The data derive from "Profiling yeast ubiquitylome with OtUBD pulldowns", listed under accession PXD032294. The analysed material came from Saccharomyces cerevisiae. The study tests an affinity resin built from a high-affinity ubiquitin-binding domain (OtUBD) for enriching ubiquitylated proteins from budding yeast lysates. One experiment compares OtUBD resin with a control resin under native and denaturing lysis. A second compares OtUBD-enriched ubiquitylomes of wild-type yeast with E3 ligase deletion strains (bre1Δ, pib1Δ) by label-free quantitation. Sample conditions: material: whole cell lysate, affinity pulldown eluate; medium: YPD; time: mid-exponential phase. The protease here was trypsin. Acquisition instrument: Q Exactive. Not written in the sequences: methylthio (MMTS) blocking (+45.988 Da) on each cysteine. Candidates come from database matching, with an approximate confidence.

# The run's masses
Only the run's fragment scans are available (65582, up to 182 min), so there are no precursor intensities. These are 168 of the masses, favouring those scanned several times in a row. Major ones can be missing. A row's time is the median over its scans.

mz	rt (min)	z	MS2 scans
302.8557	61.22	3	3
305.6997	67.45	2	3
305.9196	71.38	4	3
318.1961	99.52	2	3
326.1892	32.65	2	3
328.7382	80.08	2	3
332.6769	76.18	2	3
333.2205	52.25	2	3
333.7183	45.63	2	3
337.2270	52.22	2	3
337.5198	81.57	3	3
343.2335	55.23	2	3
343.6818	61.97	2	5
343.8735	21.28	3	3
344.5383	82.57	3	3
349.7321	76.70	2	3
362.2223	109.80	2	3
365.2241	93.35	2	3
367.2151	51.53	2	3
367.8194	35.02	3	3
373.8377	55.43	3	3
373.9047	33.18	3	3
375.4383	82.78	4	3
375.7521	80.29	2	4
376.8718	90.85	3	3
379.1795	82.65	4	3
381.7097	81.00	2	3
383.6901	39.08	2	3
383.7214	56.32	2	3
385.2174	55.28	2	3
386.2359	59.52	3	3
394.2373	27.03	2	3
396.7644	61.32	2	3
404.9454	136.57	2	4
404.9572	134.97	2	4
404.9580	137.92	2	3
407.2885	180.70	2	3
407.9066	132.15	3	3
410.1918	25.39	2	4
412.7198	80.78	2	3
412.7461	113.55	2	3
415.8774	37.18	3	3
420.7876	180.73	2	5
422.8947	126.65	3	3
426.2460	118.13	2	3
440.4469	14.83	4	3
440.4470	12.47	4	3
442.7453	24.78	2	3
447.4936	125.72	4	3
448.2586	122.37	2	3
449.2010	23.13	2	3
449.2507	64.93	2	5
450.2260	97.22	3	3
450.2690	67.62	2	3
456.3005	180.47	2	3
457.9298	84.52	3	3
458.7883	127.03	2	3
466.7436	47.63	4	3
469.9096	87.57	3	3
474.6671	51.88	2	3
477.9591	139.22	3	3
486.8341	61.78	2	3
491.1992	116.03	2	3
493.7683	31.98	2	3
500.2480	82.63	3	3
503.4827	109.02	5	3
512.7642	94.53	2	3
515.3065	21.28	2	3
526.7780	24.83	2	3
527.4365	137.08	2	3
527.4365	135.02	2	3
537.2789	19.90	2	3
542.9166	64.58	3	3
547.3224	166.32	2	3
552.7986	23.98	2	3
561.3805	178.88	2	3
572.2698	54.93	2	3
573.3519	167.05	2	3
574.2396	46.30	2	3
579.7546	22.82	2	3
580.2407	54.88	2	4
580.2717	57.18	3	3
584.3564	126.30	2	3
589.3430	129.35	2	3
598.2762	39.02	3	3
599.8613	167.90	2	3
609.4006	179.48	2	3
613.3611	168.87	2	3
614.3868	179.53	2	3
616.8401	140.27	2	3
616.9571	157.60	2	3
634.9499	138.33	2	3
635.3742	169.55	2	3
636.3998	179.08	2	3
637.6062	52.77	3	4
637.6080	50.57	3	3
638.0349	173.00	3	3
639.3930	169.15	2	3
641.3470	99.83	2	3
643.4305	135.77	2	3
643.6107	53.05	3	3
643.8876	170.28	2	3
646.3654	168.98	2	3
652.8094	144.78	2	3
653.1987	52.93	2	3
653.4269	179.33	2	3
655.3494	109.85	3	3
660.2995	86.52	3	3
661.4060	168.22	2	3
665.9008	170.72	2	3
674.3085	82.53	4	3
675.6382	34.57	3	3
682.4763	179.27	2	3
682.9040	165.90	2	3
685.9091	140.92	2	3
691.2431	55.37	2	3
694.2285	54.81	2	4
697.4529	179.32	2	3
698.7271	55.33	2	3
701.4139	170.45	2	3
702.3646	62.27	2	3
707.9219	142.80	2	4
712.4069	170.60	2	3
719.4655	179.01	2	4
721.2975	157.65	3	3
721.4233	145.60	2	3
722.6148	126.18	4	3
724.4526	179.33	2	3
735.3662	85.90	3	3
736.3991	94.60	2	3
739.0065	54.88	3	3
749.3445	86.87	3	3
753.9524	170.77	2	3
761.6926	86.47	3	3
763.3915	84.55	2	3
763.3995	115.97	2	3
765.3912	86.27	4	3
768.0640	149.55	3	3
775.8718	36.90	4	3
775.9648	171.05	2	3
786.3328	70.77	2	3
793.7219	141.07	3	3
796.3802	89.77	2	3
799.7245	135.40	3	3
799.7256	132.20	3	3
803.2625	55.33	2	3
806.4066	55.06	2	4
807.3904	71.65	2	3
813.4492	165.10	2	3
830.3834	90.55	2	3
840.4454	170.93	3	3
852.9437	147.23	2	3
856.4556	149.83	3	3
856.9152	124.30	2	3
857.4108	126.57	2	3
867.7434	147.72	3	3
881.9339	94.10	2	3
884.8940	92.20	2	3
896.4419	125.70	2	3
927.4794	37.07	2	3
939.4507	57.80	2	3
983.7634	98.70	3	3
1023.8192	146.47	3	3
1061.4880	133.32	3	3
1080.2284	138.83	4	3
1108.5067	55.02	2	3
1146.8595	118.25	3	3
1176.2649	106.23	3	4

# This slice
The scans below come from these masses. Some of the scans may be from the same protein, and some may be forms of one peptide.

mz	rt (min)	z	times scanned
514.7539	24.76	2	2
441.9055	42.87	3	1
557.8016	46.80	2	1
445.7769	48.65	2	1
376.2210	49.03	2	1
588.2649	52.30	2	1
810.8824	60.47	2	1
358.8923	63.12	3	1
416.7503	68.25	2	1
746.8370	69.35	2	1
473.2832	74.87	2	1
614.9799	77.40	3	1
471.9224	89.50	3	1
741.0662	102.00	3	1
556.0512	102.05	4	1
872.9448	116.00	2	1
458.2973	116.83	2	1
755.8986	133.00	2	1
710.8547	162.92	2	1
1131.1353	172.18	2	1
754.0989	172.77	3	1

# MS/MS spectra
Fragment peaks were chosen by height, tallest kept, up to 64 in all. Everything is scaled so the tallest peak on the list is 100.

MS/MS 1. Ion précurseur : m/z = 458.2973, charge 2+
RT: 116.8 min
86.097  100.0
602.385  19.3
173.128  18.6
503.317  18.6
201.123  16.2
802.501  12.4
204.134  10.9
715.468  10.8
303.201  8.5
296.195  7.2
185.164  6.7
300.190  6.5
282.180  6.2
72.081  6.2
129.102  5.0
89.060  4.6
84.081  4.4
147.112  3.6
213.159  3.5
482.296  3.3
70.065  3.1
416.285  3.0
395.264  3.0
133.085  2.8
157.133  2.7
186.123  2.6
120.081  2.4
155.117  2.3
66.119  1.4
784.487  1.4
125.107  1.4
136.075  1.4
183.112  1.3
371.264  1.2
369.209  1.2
Plausible peptides:
- LSIVSLVGK	confident
Source protein: Aspartokinase (HOM3, P10869)
Fragment assignments: 147.112 y1, 204.134 y2, 303.201 y3, 416.285 y4, 503.317 y5, 602.385 y6, 715.468 y7, 802.501 y8, 201.123 b2, 129.102 y1-H2O, 186.123 y2-H2O, 784.487 y8-H2O, 183.112 b2-H2O, 296.195 b3-H2O, 395.264 b4-H2O, 482.296 b5-H2O, 173.128 a2, 185.164 IV-CO internal, 213.159 IV internal, 282.180 SIV-H2O internal, 300.190 SIV internal, 72.081 immonium V, 84.081 immonium K-NH3, 86.097 immonium L/I

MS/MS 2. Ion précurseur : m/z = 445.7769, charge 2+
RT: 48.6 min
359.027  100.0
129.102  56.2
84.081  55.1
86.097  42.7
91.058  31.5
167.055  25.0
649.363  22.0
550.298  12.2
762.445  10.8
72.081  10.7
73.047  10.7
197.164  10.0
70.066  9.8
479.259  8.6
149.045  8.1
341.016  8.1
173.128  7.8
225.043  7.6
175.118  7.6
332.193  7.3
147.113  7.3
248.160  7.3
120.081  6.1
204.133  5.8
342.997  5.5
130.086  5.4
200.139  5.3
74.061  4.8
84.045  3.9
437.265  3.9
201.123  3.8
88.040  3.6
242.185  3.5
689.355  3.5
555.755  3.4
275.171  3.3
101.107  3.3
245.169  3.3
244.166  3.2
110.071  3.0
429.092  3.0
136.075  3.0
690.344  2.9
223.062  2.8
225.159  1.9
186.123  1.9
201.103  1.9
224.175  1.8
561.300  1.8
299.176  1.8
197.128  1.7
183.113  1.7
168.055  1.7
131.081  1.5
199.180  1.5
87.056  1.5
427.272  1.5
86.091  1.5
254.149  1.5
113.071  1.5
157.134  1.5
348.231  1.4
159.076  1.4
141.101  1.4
Plausible peptides:
- KIVAFGAGK	confident
Source protein: Elongator complex protein 2 (ELP2, P42935)
Fragment assignments: 147.113 y1, 204.133 y2, 275.171 y3, 332.193 y4, 479.259 y5, 550.298 y6, 649.363 y7, 762.445 y8, 242.185 b2, 129.102 y1-H2O, 130.086 y1-NH3, 186.123 y2-H2O, 224.175 b2-H2O, 225.159 b2-NH3, 101.107 a1, 437.265 precursor-NH3++, 72.081 immonium V, 84.081 immonium K-NH3, 86.097 immonium L/I, 120.081 immonium F

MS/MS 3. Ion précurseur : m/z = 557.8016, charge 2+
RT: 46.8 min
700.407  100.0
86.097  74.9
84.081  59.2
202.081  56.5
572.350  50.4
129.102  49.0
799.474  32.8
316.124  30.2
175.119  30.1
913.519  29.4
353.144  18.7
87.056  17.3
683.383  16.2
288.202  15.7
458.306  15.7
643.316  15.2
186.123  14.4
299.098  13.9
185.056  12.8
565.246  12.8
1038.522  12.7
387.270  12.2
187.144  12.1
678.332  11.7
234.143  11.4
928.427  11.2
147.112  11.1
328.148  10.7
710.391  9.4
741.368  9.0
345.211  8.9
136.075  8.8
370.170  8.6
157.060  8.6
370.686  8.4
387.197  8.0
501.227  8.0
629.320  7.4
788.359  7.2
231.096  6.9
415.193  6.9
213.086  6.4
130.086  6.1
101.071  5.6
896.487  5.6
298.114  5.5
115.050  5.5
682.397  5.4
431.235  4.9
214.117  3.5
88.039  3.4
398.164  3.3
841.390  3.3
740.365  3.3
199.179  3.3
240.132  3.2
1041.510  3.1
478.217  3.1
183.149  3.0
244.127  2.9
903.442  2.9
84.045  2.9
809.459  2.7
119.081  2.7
Plausible peptides:
- SNNVQNAVIR	confident
Source protein: Elongator complex protein 2 (ELP2, P42935)
Fragment assignments: 175.119 y1, 288.202 y2, 387.270 y3, 458.306 y4, 572.350 y5, 700.407 y6, 799.474 y7, 913.519 y8, 202.081 b2, 316.124 b3, 415.193 b4, 683.383 y6-NH3, 896.487 y8-NH3, 185.056 b2-NH3, 298.114 b3-H2O, 299.098 b3-NH3, 398.164 b4-NH3, 387.197 a4, 186.123 NV-CO internal, 214.117 NV internal, 84.045 immonium Q-NH3, 86.097 immonium L/I, 87.056 immonium N, 101.071 immonium Q

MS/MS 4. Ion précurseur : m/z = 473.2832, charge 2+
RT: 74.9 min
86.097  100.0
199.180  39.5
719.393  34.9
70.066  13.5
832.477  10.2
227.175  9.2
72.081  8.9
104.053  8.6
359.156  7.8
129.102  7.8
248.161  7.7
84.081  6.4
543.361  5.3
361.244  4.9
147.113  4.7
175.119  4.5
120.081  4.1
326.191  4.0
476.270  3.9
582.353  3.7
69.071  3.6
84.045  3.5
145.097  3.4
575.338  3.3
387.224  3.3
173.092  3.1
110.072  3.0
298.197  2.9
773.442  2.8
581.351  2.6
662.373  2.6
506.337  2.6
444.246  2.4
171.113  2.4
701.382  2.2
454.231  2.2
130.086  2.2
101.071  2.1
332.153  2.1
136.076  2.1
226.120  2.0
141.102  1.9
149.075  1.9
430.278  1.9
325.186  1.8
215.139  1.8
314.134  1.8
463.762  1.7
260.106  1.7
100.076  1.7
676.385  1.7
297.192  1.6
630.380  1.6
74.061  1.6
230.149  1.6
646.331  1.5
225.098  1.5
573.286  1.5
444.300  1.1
Plausible peptides:
- ILGSVDITK	confident
Source protein: Aspartokinase (HOM3, P10869)
Fragment assignments: 147.113 y1, 248.161 y2, 361.244 y3, 476.270 y4, 575.338 y5, 662.373 y6, 719.393 y7, 832.477 y8, 227.175 b2, 129.102 y1-H2O, 130.086 y1-NH3, 230.149 y2-H2O, 701.382 y7-H2O, 199.180 a2, 171.113 LG internal, 215.139 IT internal, 359.156 GSVD internal, 72.081 immonium V, 74.061 immonium T, 84.081 immonium K-NH3, 86.097 immonium L/I

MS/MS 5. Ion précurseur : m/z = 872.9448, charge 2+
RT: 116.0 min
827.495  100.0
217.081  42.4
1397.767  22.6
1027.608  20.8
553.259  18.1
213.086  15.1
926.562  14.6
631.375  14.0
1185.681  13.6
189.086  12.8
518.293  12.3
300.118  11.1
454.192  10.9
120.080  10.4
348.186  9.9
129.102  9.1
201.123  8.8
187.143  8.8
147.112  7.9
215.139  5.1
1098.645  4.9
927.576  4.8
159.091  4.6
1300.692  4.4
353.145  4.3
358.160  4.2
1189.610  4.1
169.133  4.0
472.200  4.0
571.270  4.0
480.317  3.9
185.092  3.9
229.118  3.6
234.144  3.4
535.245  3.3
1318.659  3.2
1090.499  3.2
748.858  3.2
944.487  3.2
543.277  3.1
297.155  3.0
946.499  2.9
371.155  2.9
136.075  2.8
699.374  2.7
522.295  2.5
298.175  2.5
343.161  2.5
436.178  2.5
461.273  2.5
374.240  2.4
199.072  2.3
Plausible peptides:
- SEMPDSATVPVLGLSNK	confident
Source protein: Elongator complex protein 2 (ELP2, P42935)
Fragment assignments: 147.112 y1, 348.186 y3, 461.273 y4, 518.293 y5, 631.375 y6, 827.495 y8, 926.562 y9, 1027.608 y10, 1098.645 y11, 1185.681 y12, 1300.692 y13, 1397.767 y14, 699.374 y14++, 217.081 b2, 129.102 y1-H2O, 199.072 b2-H2O, 189.086 a2, 185.092 PD-CO internal, 201.123 TV internal, 213.086 PD internal, 298.175 TVP internal, 300.118 PDS internal, 371.155 PDSA internal, 472.200 PDSAT internal, 480.317 PVLGL internal, 571.270 PDSATV internal

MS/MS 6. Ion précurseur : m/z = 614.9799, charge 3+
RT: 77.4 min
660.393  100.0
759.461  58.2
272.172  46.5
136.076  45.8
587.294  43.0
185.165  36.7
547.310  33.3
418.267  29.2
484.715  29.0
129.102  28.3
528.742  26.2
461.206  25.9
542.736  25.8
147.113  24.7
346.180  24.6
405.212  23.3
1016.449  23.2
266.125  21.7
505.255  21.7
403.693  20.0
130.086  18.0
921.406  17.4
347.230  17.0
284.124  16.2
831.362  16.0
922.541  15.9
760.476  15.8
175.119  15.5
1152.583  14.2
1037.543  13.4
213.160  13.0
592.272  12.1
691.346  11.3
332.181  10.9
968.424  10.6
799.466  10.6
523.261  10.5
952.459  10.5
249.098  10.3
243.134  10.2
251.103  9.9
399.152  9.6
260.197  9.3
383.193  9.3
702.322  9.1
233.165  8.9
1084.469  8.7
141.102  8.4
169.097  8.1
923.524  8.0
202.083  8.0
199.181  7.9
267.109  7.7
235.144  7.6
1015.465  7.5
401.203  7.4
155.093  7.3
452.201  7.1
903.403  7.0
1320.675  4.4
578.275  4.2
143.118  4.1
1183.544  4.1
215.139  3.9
Plausible peptides:
- HQKEPADDYVLEASIK	confident
Source protein: Elongator complex protein 2 (ELP2, P42935)
Fragment assignments: 147.113 y1, 260.197 y2, 347.230 y3, 418.267 y4, 547.310 y5, 660.393 y6, 759.461 y7, 1037.543 y9, 1152.583 y10, 1320.675 y12, 266.125 b2, 523.261 b4, 691.346 b6, 346.180 b6++, 403.693 b7++, 921.406 b8, 461.206 b8++, 1084.469 b9, 542.736 b9++, 1183.544 b10, 592.272 b10++, 129.102 y1-H2O, 130.086 y1-NH3, 249.098 b2-NH3, 505.255 b4-H2O, 903.403 b8-H2O, 452.201 b8-H2O++, 141.102 PA-CO internal, 169.097 PA internal, 185.165 VL-CO internal, 213.160 VL internal, 215.139 LE-CO internal, 243.134 LE internal, 284.124 PAD internal, 399.152 PADD internal, 401.203 LEAS internal, 136.076 immonium Y

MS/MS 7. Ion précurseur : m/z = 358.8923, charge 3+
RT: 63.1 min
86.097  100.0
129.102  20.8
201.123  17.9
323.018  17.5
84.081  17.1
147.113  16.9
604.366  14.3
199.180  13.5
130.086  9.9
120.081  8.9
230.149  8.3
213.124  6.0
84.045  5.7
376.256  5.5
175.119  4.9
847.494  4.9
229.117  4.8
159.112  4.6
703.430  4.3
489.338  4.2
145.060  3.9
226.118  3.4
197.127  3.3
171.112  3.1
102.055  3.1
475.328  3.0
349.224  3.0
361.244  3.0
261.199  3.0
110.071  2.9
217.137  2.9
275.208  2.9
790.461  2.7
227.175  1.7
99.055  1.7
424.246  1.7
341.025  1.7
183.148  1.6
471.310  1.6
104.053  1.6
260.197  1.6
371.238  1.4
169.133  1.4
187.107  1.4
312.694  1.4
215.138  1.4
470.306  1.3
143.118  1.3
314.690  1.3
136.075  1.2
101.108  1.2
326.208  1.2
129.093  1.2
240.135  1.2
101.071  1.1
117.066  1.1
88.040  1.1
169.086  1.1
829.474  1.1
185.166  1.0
Plausible peptides:
- ILGSVDITKK at M+1	confident
Source protein: Aspartokinase (HOM3, P10869)
Fragment assignments: 147.113 y1, 275.208 y2, 376.256 y3, 489.338 y4, 604.366 y5, 703.430 y6, 790.461 y7, 847.494 y8, 424.246 y8++, 227.175 b2, 470.306 b5, 129.102 y1-H2O, 130.086 y1-NH3, 829.474 y8-H2O, 199.180 a2, 117.066 GS-CO internal, 143.118 LG-CO internal, 145.060 GS internal, 159.112 SV-CO internal, 171.112 LG internal, 187.107 SV internal, 197.127 IT-H2O internal, 201.123 DI-CO internal, 215.138 IT internal, 229.117 DI internal, 230.149 TK internal, 84.081 immonium K-NH3, 86.097 immonium L/I, 88.040 immonium D, 101.108 immonium K

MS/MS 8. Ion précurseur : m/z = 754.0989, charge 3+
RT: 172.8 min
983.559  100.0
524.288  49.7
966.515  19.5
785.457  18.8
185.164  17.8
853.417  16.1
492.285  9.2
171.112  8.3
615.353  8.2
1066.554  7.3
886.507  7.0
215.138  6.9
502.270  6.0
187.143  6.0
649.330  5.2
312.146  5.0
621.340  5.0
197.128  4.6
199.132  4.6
Plausible peptides:
- IVPVFTGFFGLVPTGLLNGVGR	tentative
Source protein: Aspartokinase (HOM3, P10869), if the peptide is right
Fragment assignments: 502.270 y5, 615.353 y6, 785.457 y8, 886.507 y9, 983.559 y10, 492.285 y10++, 185.164 a2, 171.112 GL internal, 197.128 VP internal, 649.330 PVFTGF internal

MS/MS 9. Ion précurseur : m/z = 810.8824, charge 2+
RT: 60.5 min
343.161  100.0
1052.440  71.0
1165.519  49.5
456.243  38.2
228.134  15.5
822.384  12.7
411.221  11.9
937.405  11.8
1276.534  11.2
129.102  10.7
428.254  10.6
Plausible peptides:
- INDLIDDSEEDSKK	fairly confident
Source protein: Elongator complex protein 2 (ELP2, P42935)
Fragment assignments: 822.384 y7, 937.405 y8, 1052.440 y9, 1165.519 y10, 228.134 b2, 343.161 b3, 456.243 b4, 129.102 y1-H2O

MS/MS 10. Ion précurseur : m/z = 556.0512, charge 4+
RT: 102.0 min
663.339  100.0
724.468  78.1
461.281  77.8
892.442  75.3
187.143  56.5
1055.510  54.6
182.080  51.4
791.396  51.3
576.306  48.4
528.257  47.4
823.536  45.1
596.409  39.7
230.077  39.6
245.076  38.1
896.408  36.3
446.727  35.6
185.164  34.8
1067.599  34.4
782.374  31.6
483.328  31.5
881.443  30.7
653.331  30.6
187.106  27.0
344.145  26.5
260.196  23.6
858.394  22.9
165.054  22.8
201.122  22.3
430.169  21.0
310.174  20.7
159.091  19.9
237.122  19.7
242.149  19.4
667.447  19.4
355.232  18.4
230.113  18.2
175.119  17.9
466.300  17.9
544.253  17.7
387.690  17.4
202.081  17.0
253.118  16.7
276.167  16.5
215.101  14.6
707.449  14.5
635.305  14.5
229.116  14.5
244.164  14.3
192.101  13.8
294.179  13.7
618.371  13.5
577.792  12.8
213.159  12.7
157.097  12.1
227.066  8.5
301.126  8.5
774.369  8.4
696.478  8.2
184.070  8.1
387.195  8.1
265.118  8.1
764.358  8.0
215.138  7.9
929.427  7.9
Plausible peptides:
- KLLQLAGVEDVYTQSN(+0.98)GKTR	confident
Source protein: Small ribosomal subunit protein uS5 (RPS2, P25443)
Fragment assignments: 175.119 y1, 276.167 y2, 461.281 y4, 576.306 y5, 663.339 y6, 791.396 y7, 892.442 y8, 446.727 y8++, 1055.510 y9, 528.257 y9++, 577.792 y10++, 635.305 y11++, 483.328 b4, 596.409 b5, 667.447 b6, 724.468 b7, 823.536 b8, 1067.599 b10, 774.369 y7-NH3, 387.195 y7-H2O++, 387.690 y7-NH3++, 466.300 b4-NH3, 707.449 b7-NH3, 696.478 a7, 157.097 GV internal, 187.106 DV-CO internal, 201.122 VE-CO internal, 215.101 DV internal, 227.066 ED-H2O internal, 229.116 VE internal, 230.113 TQ internal, 237.122 YT-CO internal, 242.149 LQ internal, 245.076 ED internal, 265.118 YT internal, 344.145 VED internal, 355.232 LLQ internal

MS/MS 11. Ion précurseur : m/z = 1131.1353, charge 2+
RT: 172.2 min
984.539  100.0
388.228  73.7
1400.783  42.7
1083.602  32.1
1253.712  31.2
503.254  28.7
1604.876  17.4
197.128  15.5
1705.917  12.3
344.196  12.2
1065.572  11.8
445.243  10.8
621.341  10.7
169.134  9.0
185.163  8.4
Plausible peptides:
- IVPVFTGFFGLVPTGLLN(+0.98)GVGR	fairly confident
Source protein: Aspartokinase (HOM3, P10869)
Fragment assignments: 388.228 y4, 503.254 y5, 984.539 y10, 1083.602 y11, 1253.712 y13, 1400.783 y14, 1604.876 y16, 1705.917 y17, 1065.572 b10, 185.163 a2, 169.134 VP-CO internal, 197.128 VP internal, 344.196 PVF internal, 445.243 PVFT internal

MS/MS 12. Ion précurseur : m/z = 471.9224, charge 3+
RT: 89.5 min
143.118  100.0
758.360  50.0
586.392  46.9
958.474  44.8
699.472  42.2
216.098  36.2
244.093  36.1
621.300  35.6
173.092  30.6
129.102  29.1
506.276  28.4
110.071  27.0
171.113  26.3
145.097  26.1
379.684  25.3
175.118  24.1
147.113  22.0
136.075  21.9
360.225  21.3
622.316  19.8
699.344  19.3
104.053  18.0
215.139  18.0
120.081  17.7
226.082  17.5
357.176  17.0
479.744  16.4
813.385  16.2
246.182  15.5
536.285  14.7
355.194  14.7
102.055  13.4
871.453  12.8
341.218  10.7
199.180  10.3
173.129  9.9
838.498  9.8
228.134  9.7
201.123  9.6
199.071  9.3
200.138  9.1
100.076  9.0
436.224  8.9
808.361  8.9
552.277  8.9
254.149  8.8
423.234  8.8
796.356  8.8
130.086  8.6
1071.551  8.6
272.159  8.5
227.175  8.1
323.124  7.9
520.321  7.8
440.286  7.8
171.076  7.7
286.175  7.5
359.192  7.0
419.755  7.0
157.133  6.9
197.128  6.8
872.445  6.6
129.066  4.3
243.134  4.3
Plausible peptides:
- AVTAISIHDSMIR	confident
Source protein: Elongator complex protein 2 (ELP2, P42935)
Fragment assignments: 175.118 y1, 506.276 y4, 621.300 y5, 758.360 y6, 379.684 y6++, 871.453 y7, 436.224 y7++, 958.474 y8, 479.744 y8++, 1071.551 y9, 536.285 y9++, 622.316 y11++, 171.113 b2, 272.159 b3, 254.149 b3-H2O, 143.118 a2, 145.097 TA-CO internal, 173.092 TA internal, 173.129 VT-CO internal, 201.123 VT internal, 286.175 TAI internal, 104.053 immonium M, 110.071 immonium H

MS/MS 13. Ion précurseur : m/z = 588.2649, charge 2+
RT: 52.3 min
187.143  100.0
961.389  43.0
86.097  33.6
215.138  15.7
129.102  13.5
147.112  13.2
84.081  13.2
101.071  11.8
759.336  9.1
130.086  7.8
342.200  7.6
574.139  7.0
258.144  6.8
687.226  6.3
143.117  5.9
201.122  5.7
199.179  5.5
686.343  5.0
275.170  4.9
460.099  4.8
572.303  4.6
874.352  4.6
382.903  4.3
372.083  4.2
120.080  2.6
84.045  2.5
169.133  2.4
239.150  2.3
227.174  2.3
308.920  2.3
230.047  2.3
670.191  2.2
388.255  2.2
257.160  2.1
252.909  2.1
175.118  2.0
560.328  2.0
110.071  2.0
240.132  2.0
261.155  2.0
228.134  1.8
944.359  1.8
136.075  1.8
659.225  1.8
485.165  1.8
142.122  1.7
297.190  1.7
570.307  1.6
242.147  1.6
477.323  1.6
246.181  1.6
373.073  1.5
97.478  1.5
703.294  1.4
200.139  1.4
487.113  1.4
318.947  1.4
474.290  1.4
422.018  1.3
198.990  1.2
Plausible peptides:
- TLSM(+15.99)AGSYSDK	leaning
Source protein: Protein ZDS1 (ZDS1, P50111), if the peptide is right
Fragment assignments: 147.112 y1, 874.352 y8, 961.389 y9, 215.138 b2, 129.102 y1-H2O, 130.086 y1-NH3, 944.359 y9-NH3, 187.143 a2, 201.122 LS internal, 84.081 immonium K-NH3, 86.097 immonium L/I, 136.075 immonium Y

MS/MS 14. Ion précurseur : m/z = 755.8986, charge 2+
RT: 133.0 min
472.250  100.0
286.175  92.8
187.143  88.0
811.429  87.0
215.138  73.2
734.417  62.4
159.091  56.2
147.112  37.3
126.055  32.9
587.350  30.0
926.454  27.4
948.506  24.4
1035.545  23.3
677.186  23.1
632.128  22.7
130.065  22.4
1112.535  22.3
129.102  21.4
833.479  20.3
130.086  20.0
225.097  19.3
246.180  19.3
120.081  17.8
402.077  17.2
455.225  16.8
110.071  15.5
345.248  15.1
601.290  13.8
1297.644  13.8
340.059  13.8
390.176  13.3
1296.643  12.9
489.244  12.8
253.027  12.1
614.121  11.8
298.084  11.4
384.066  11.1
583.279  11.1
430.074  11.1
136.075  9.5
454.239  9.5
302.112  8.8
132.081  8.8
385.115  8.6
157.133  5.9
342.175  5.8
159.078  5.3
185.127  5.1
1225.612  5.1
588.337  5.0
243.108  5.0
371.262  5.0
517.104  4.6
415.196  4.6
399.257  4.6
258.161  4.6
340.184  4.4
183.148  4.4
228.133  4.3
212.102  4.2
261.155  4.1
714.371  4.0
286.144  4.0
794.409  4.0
Plausible peptides:
- TIALWDPIEPNNK	confident
Source protein: Elongator complex protein 2 (ELP2, P42935)
Fragment assignments: 147.112 y1, 261.155 y2, 472.250 y4, 601.290 y5, 714.371 y6, 811.429 y7, 926.454 y8, 1112.535 y9, 1225.612 y10, 1296.643 y11, 215.138 b2, 286.175 b3, 399.257 b4, 129.102 y1-H2O, 130.086 y1-NH3, 454.239 y4-H2O, 455.225 y4-NH3, 583.279 y5-H2O, 794.409 y7-NH3, 187.143 a2, 371.262 a4, 157.133 IA-CO internal, 185.127 IA internal, 212.102 PN internal, 302.112 WD internal, 340.184 PIE internal, 415.196 LWD internal, 159.091 immonium W, 1297.644 y11 13C

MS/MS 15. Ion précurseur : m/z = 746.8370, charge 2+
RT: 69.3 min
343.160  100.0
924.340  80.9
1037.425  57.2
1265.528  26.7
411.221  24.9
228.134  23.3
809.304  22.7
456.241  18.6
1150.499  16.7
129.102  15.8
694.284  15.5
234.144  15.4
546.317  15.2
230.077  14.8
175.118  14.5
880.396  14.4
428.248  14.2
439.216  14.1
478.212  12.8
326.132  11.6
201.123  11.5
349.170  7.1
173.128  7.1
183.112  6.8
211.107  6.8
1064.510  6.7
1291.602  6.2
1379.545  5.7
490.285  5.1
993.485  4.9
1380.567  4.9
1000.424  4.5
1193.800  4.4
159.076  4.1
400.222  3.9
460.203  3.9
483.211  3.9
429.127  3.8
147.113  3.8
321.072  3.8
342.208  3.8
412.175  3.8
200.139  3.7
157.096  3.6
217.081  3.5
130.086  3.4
Compared with scan 9, this peptide measures about 128.09 Da lighter. The peaks in common include that scan's b2, b3 and b4. Shifted by that mass: that scan's y7 to 694.284 (y6 here), y8 to 809.304 (y7 here), y9 to 924.340 (y8 here), y10 to 1037.425 (y9 here).
Plausible peptides:
- INDLIDDSEEDSK	confident
Source protein: Elongator complex protein 2 (ELP2, P42935)
Fragment assignments: 147.113 y1, 234.144 y2, 349.170 y3, 478.212 y4, 694.284 y6, 809.304 y7, 924.340 y8, 1037.425 y9, 1150.499 y10, 1265.528 y11, 228.134 b2, 343.160 b3, 456.241 b4, 129.102 y1-H2O, 130.086 y1-NH3, 460.203 y4-H2O, 211.107 b2-NH3, 326.132 b3-NH3, 439.216 b4-NH3, 200.139 a2, 428.248 a4, 217.081 SE internal, 230.077 ND internal

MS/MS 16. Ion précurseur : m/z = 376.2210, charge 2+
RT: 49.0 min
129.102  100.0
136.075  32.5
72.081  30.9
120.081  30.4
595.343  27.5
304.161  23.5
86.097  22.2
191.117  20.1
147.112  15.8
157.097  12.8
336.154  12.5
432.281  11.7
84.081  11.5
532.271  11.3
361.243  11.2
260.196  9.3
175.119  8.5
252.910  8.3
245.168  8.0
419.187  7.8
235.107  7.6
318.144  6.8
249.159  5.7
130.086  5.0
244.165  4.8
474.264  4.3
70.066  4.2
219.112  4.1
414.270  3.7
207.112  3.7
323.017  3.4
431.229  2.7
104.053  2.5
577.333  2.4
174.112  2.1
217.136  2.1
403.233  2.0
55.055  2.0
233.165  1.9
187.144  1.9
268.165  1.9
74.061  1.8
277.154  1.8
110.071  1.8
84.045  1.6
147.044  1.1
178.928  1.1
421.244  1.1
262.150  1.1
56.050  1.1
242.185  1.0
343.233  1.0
Plausible peptides:
- GVYATLK	confident
Source protein: Elongator complex protein 2 (ELP2, P42935)
Fragment assignments: 147.112 y1, 260.196 y2, 361.243 y3, 432.281 y4, 595.343 y5, 157.097 b2, 130.086 y1-NH3, 242.185 y2-H2O, 343.233 y3-H2O, 414.270 y4-H2O, 577.333 y5-H2O, 129.102 a2, 207.112 YA-CO internal, 235.107 YA internal, 318.144 YAT-H2O internal, 336.154 YAT internal, 72.081 immonium V, 74.061 immonium T, 84.081 immonium K-NH3, 86.097 immonium L/I, 136.075 immonium Y

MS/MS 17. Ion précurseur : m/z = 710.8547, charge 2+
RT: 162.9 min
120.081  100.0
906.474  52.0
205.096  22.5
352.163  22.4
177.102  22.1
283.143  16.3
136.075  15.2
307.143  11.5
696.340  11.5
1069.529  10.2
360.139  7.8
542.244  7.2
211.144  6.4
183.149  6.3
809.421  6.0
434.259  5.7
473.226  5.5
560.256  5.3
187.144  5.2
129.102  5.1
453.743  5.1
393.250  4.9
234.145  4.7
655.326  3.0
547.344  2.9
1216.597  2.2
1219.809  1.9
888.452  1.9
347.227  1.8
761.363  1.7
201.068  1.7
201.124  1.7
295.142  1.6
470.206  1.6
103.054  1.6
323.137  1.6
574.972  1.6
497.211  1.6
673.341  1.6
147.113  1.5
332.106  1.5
Plausible peptides:
- GFFYPLCLSLSK	confident
Source protein: Elongator complex protein 2 (ELP2, P42935)
Fragment assignments: 147.113 y1, 234.145 y2, 347.227 y3, 434.259 y4, 547.344 y5, 696.340 y6, 809.421 y7, 906.474 y8, 453.743 y8++, 1069.529 y9, 1216.597 y10, 205.096 b2, 352.163 b3, 129.102 y1-H2O, 673.341 y11-H2O++, 497.211 b4-H2O, 177.102 a2, 183.149 PL-CO internal, 201.124 LS internal, 211.144 PL internal, 295.142 FF internal, 360.139 PLC internal, 473.226 PLCL internal, 560.256 PLCLS internal, 120.081 immonium F, 136.075 immonium Y

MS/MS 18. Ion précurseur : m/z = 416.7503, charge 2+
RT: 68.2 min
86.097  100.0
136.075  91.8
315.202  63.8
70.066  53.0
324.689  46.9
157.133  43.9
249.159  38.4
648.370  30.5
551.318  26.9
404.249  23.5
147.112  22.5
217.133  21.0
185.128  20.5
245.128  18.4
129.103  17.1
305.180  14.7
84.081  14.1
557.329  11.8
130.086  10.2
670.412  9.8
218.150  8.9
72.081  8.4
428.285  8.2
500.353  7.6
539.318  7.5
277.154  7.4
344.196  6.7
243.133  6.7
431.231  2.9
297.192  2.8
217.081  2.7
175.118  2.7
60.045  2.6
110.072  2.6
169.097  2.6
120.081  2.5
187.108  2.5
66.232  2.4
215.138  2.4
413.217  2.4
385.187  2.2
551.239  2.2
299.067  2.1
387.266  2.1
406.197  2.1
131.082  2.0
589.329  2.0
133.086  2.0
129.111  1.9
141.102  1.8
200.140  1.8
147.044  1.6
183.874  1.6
Plausible peptides:
- LAPFVSAK	confident
Source protein: Aspartokinase (HOM3, P10869)
Fragment assignments: 147.112 y1, 218.150 y2, 305.180 y3, 404.249 y4, 551.318 y5, 648.370 y6, 324.689 y6++, 185.128 b2, 129.103 y1-H2O, 130.086 y1-NH3, 200.140 y2-H2O, 157.133 a2, 141.102 AP-CO internal, 169.097 AP internal, 187.108 VS internal, 217.133 PF-CO internal, 245.128 PF internal, 344.196 PFV internal, 431.231 PFVS internal, 60.045 immonium S, 70.066 immonium P, 72.081 immonium V, 84.081 immonium K-NH3, 86.097 immonium L/I, 120.081 immonium F
Likely interfering peptide: YLEIPAK (2+, m/z 417.24): 277.154 b2, 315.202 y3, 406.197 b3, 428.285 y4, 557.329 y5, 670.412 y6

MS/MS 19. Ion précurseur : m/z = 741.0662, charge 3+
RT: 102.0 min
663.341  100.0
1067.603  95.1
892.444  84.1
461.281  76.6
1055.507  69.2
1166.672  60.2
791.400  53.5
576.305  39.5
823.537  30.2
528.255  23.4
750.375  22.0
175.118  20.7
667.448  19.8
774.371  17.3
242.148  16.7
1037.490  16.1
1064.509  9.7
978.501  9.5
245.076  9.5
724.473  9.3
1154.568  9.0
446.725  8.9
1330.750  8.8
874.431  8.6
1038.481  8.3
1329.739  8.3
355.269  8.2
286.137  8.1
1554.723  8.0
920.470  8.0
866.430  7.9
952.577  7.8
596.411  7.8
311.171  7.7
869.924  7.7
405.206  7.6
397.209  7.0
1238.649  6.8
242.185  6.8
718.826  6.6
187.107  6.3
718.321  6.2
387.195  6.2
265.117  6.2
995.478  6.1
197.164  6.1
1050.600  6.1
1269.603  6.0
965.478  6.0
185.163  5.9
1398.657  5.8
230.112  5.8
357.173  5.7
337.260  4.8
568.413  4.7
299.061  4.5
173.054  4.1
The same neutral mass as scan 10, in a different charge state and at about the same time. Shared peaks include scan 10's y4, y5, y6, y7, y8, y8++, y9 and y9++.
Plausible peptides:
- KLLQLAGVEDVYTQSN(+0.98)GKTR	fairly confident
Source protein: Small ribosomal subunit protein uS5 (RPS2, P25443)
Fragment assignments: 175.118 y1, 461.281 y4, 576.305 y5, 663.341 y6, 791.400 y7, 892.444 y8, 446.725 y8++, 1055.507 y9, 528.255 y9++, 1154.568 y10, 1269.603 y11, 1398.657 y12, 1554.723 y14, 869.924 y16++, 242.185 b2, 355.269 b3, 596.411 b5, 667.448 b6, 724.473 b7, 823.537 b8, 952.577 b9, 1067.603 b10, 1166.672 b11, 1329.739 b12, 774.371 y7-NH3, 387.195 y7-H2O++, 874.431 y8-H2O, 1037.490 y9-H2O, 1038.481 y9-NH3, 337.260 b3-H2O, 568.413 a5, 173.054 N(+0.98)G internal, 230.112 TQ internal, 242.148 LQ internal, 245.076 ED internal, 265.117 YT internal, 286.137 GVE internal, 357.173 AGVE internal, 1330.750 b12 13C

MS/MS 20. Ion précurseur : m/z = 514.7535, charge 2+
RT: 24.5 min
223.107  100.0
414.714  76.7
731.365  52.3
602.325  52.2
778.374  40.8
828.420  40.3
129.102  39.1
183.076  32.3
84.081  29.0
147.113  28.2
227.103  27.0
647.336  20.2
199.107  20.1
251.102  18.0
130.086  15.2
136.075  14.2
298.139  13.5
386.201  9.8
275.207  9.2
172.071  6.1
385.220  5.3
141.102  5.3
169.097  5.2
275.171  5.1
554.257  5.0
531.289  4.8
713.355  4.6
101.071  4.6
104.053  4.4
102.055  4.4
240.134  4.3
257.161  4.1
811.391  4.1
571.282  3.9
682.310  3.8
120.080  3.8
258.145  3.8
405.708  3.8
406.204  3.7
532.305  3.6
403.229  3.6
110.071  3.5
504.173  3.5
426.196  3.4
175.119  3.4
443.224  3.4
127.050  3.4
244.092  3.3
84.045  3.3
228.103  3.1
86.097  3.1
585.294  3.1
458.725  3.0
Plausible peptides:
- (+42.01)-SAPEAQQQK	confident
Source protein: Small ribosomal subunit protein uS5 (RPS2, P25443)
Fragment assignments: 147.113 y1, 275.171 y2, 403.229 y3, 531.289 y4, 602.325 y5, 731.365 y6, 828.420 y7, 414.714 y7++, 298.139 b3, 129.102 y1-H2O, 130.086 y1-NH3, 257.161 y2-H2O, 258.145 y2-NH3, 385.220 y3-H2O, 386.201 y3-NH3, 585.294 y5-NH3, 713.355 y6-H2O, 811.391 y7-NH3, 405.708 y7-H2O++, 406.204 y7-NH3++, 183.076 b2-H2O, 102.055 a1, 141.102 AP-CO internal, 169.097 AP internal, 199.107 PE-CO internal, 227.103 PE internal, 426.196 PEAQ internal, 554.257 PEAQQ internal, 682.310 PEAQQQ internal, 84.045 immonium E-H2O, 84.081 immonium K-NH3, 101.071 immonium Q

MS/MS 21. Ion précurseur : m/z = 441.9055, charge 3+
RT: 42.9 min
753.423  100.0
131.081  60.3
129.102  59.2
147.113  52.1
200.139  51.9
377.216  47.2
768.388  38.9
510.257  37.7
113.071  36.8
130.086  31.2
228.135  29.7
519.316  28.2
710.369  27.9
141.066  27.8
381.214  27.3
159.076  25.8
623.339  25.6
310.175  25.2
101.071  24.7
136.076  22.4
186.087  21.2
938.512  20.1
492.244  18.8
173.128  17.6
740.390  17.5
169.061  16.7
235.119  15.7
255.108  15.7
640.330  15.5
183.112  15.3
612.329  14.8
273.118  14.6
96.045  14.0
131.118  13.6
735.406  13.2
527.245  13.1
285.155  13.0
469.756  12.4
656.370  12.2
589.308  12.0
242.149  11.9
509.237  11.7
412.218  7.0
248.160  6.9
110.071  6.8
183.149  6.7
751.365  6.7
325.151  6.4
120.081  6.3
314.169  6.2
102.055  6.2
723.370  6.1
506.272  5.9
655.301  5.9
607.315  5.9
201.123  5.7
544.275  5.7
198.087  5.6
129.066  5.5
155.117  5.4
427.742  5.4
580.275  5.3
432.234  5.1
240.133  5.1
Plausible peptides:
- GTNLGQPHSLATK	confident
Source protein: Small ribosomal subunit protein uS5 (RPS2, P25443)
Fragment assignments: 147.113 y1, 248.160 y2, 519.316 y5, 656.370 y6, 753.423 y7, 377.216 y7++, 938.512 y9, 469.756 y9++, 159.076 b2, 273.118 b3, 589.308 b12++, 129.102 y1-H2O, 130.086 y1-NH3, 735.406 y7-H2O, 432.234 y8-H2O++, 141.066 b2-H2O, 255.108 b3-H2O, 131.081 a2, 285.155 NLG internal, 506.272 PHSLA internal, 607.315 PHSLAT internal, 101.071 immonium Q, 110.071 immonium H

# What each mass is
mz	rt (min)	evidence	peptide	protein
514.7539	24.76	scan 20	(+42.01)-SAPEAQQQK	RPS2
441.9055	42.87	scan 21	GTNLGQPHSLATK	RPS2
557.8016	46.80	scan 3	SNNVQNAVIR	ELP2
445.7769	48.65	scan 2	KIVAFGAGK	ELP2
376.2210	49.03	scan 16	GVYATLK	ELP2
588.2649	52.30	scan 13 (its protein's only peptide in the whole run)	TLSM(+15.99)AGSYSDK (uncertain)	ZDS1, if the peptide is right (rests on one peptide)
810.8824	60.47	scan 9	INDLIDDSEEDSKK	ELP2
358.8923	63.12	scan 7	ILGSVDITKK at M+1	HOM3
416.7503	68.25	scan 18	LAPFVSAK	HOM3
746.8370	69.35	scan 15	INDLIDDSEEDSK	ELP2
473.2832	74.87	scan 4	ILGSVDITK	HOM3
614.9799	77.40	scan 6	HQKEPADDYVLEASIK	ELP2
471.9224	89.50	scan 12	AVTAISIHDSMIR	ELP2
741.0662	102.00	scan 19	KLLQLAGVEDVYTQSN(+0.98)GKTR	RPS2
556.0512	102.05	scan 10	KLLQLAGVEDVYTQSN(+0.98)GKTR	RPS2
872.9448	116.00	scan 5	SEMPDSATVPVLGLSNK	ELP2
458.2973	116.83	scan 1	LSIVSLVGK	HOM3
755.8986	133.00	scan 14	TIALWDPIEPNNK	ELP2
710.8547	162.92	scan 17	GFFYPLCLSLSK	ELP2
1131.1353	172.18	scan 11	IVPVFTGFFGLVPTGLLN(+0.98)GVGR	HOM3
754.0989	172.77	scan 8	IVPVFTGFFGLVPTGLLNGVGR (uncertain)	HOM3, if the peptide is right

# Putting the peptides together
- Scans 1, 4, 7, 11 and 18: 5 peptides of Aspartokinase (HOM3, P10869). These scans cover residues 199-206, 209-230 and 427-445 of its 527 residues. Scan 8 may belong here too.
- Scans 2, 3, 5, 6, 9, 12, 14, 15, 16 and 17: 10 peptides of Elongator complex protein 2 (ELP2, P42935). These scans cover residues 28-56, 149-160, 237-250, 487-503, 579-588, 684-699 and 703-715 of its 788 residues.
- Scans 10, 19, 20 and 21: 3 peptides of Small ribosomal subunit protein uS5 (RPS2, P25443). These scans cover residues 2-10, 145-157 and 186-205 of its 254 residues.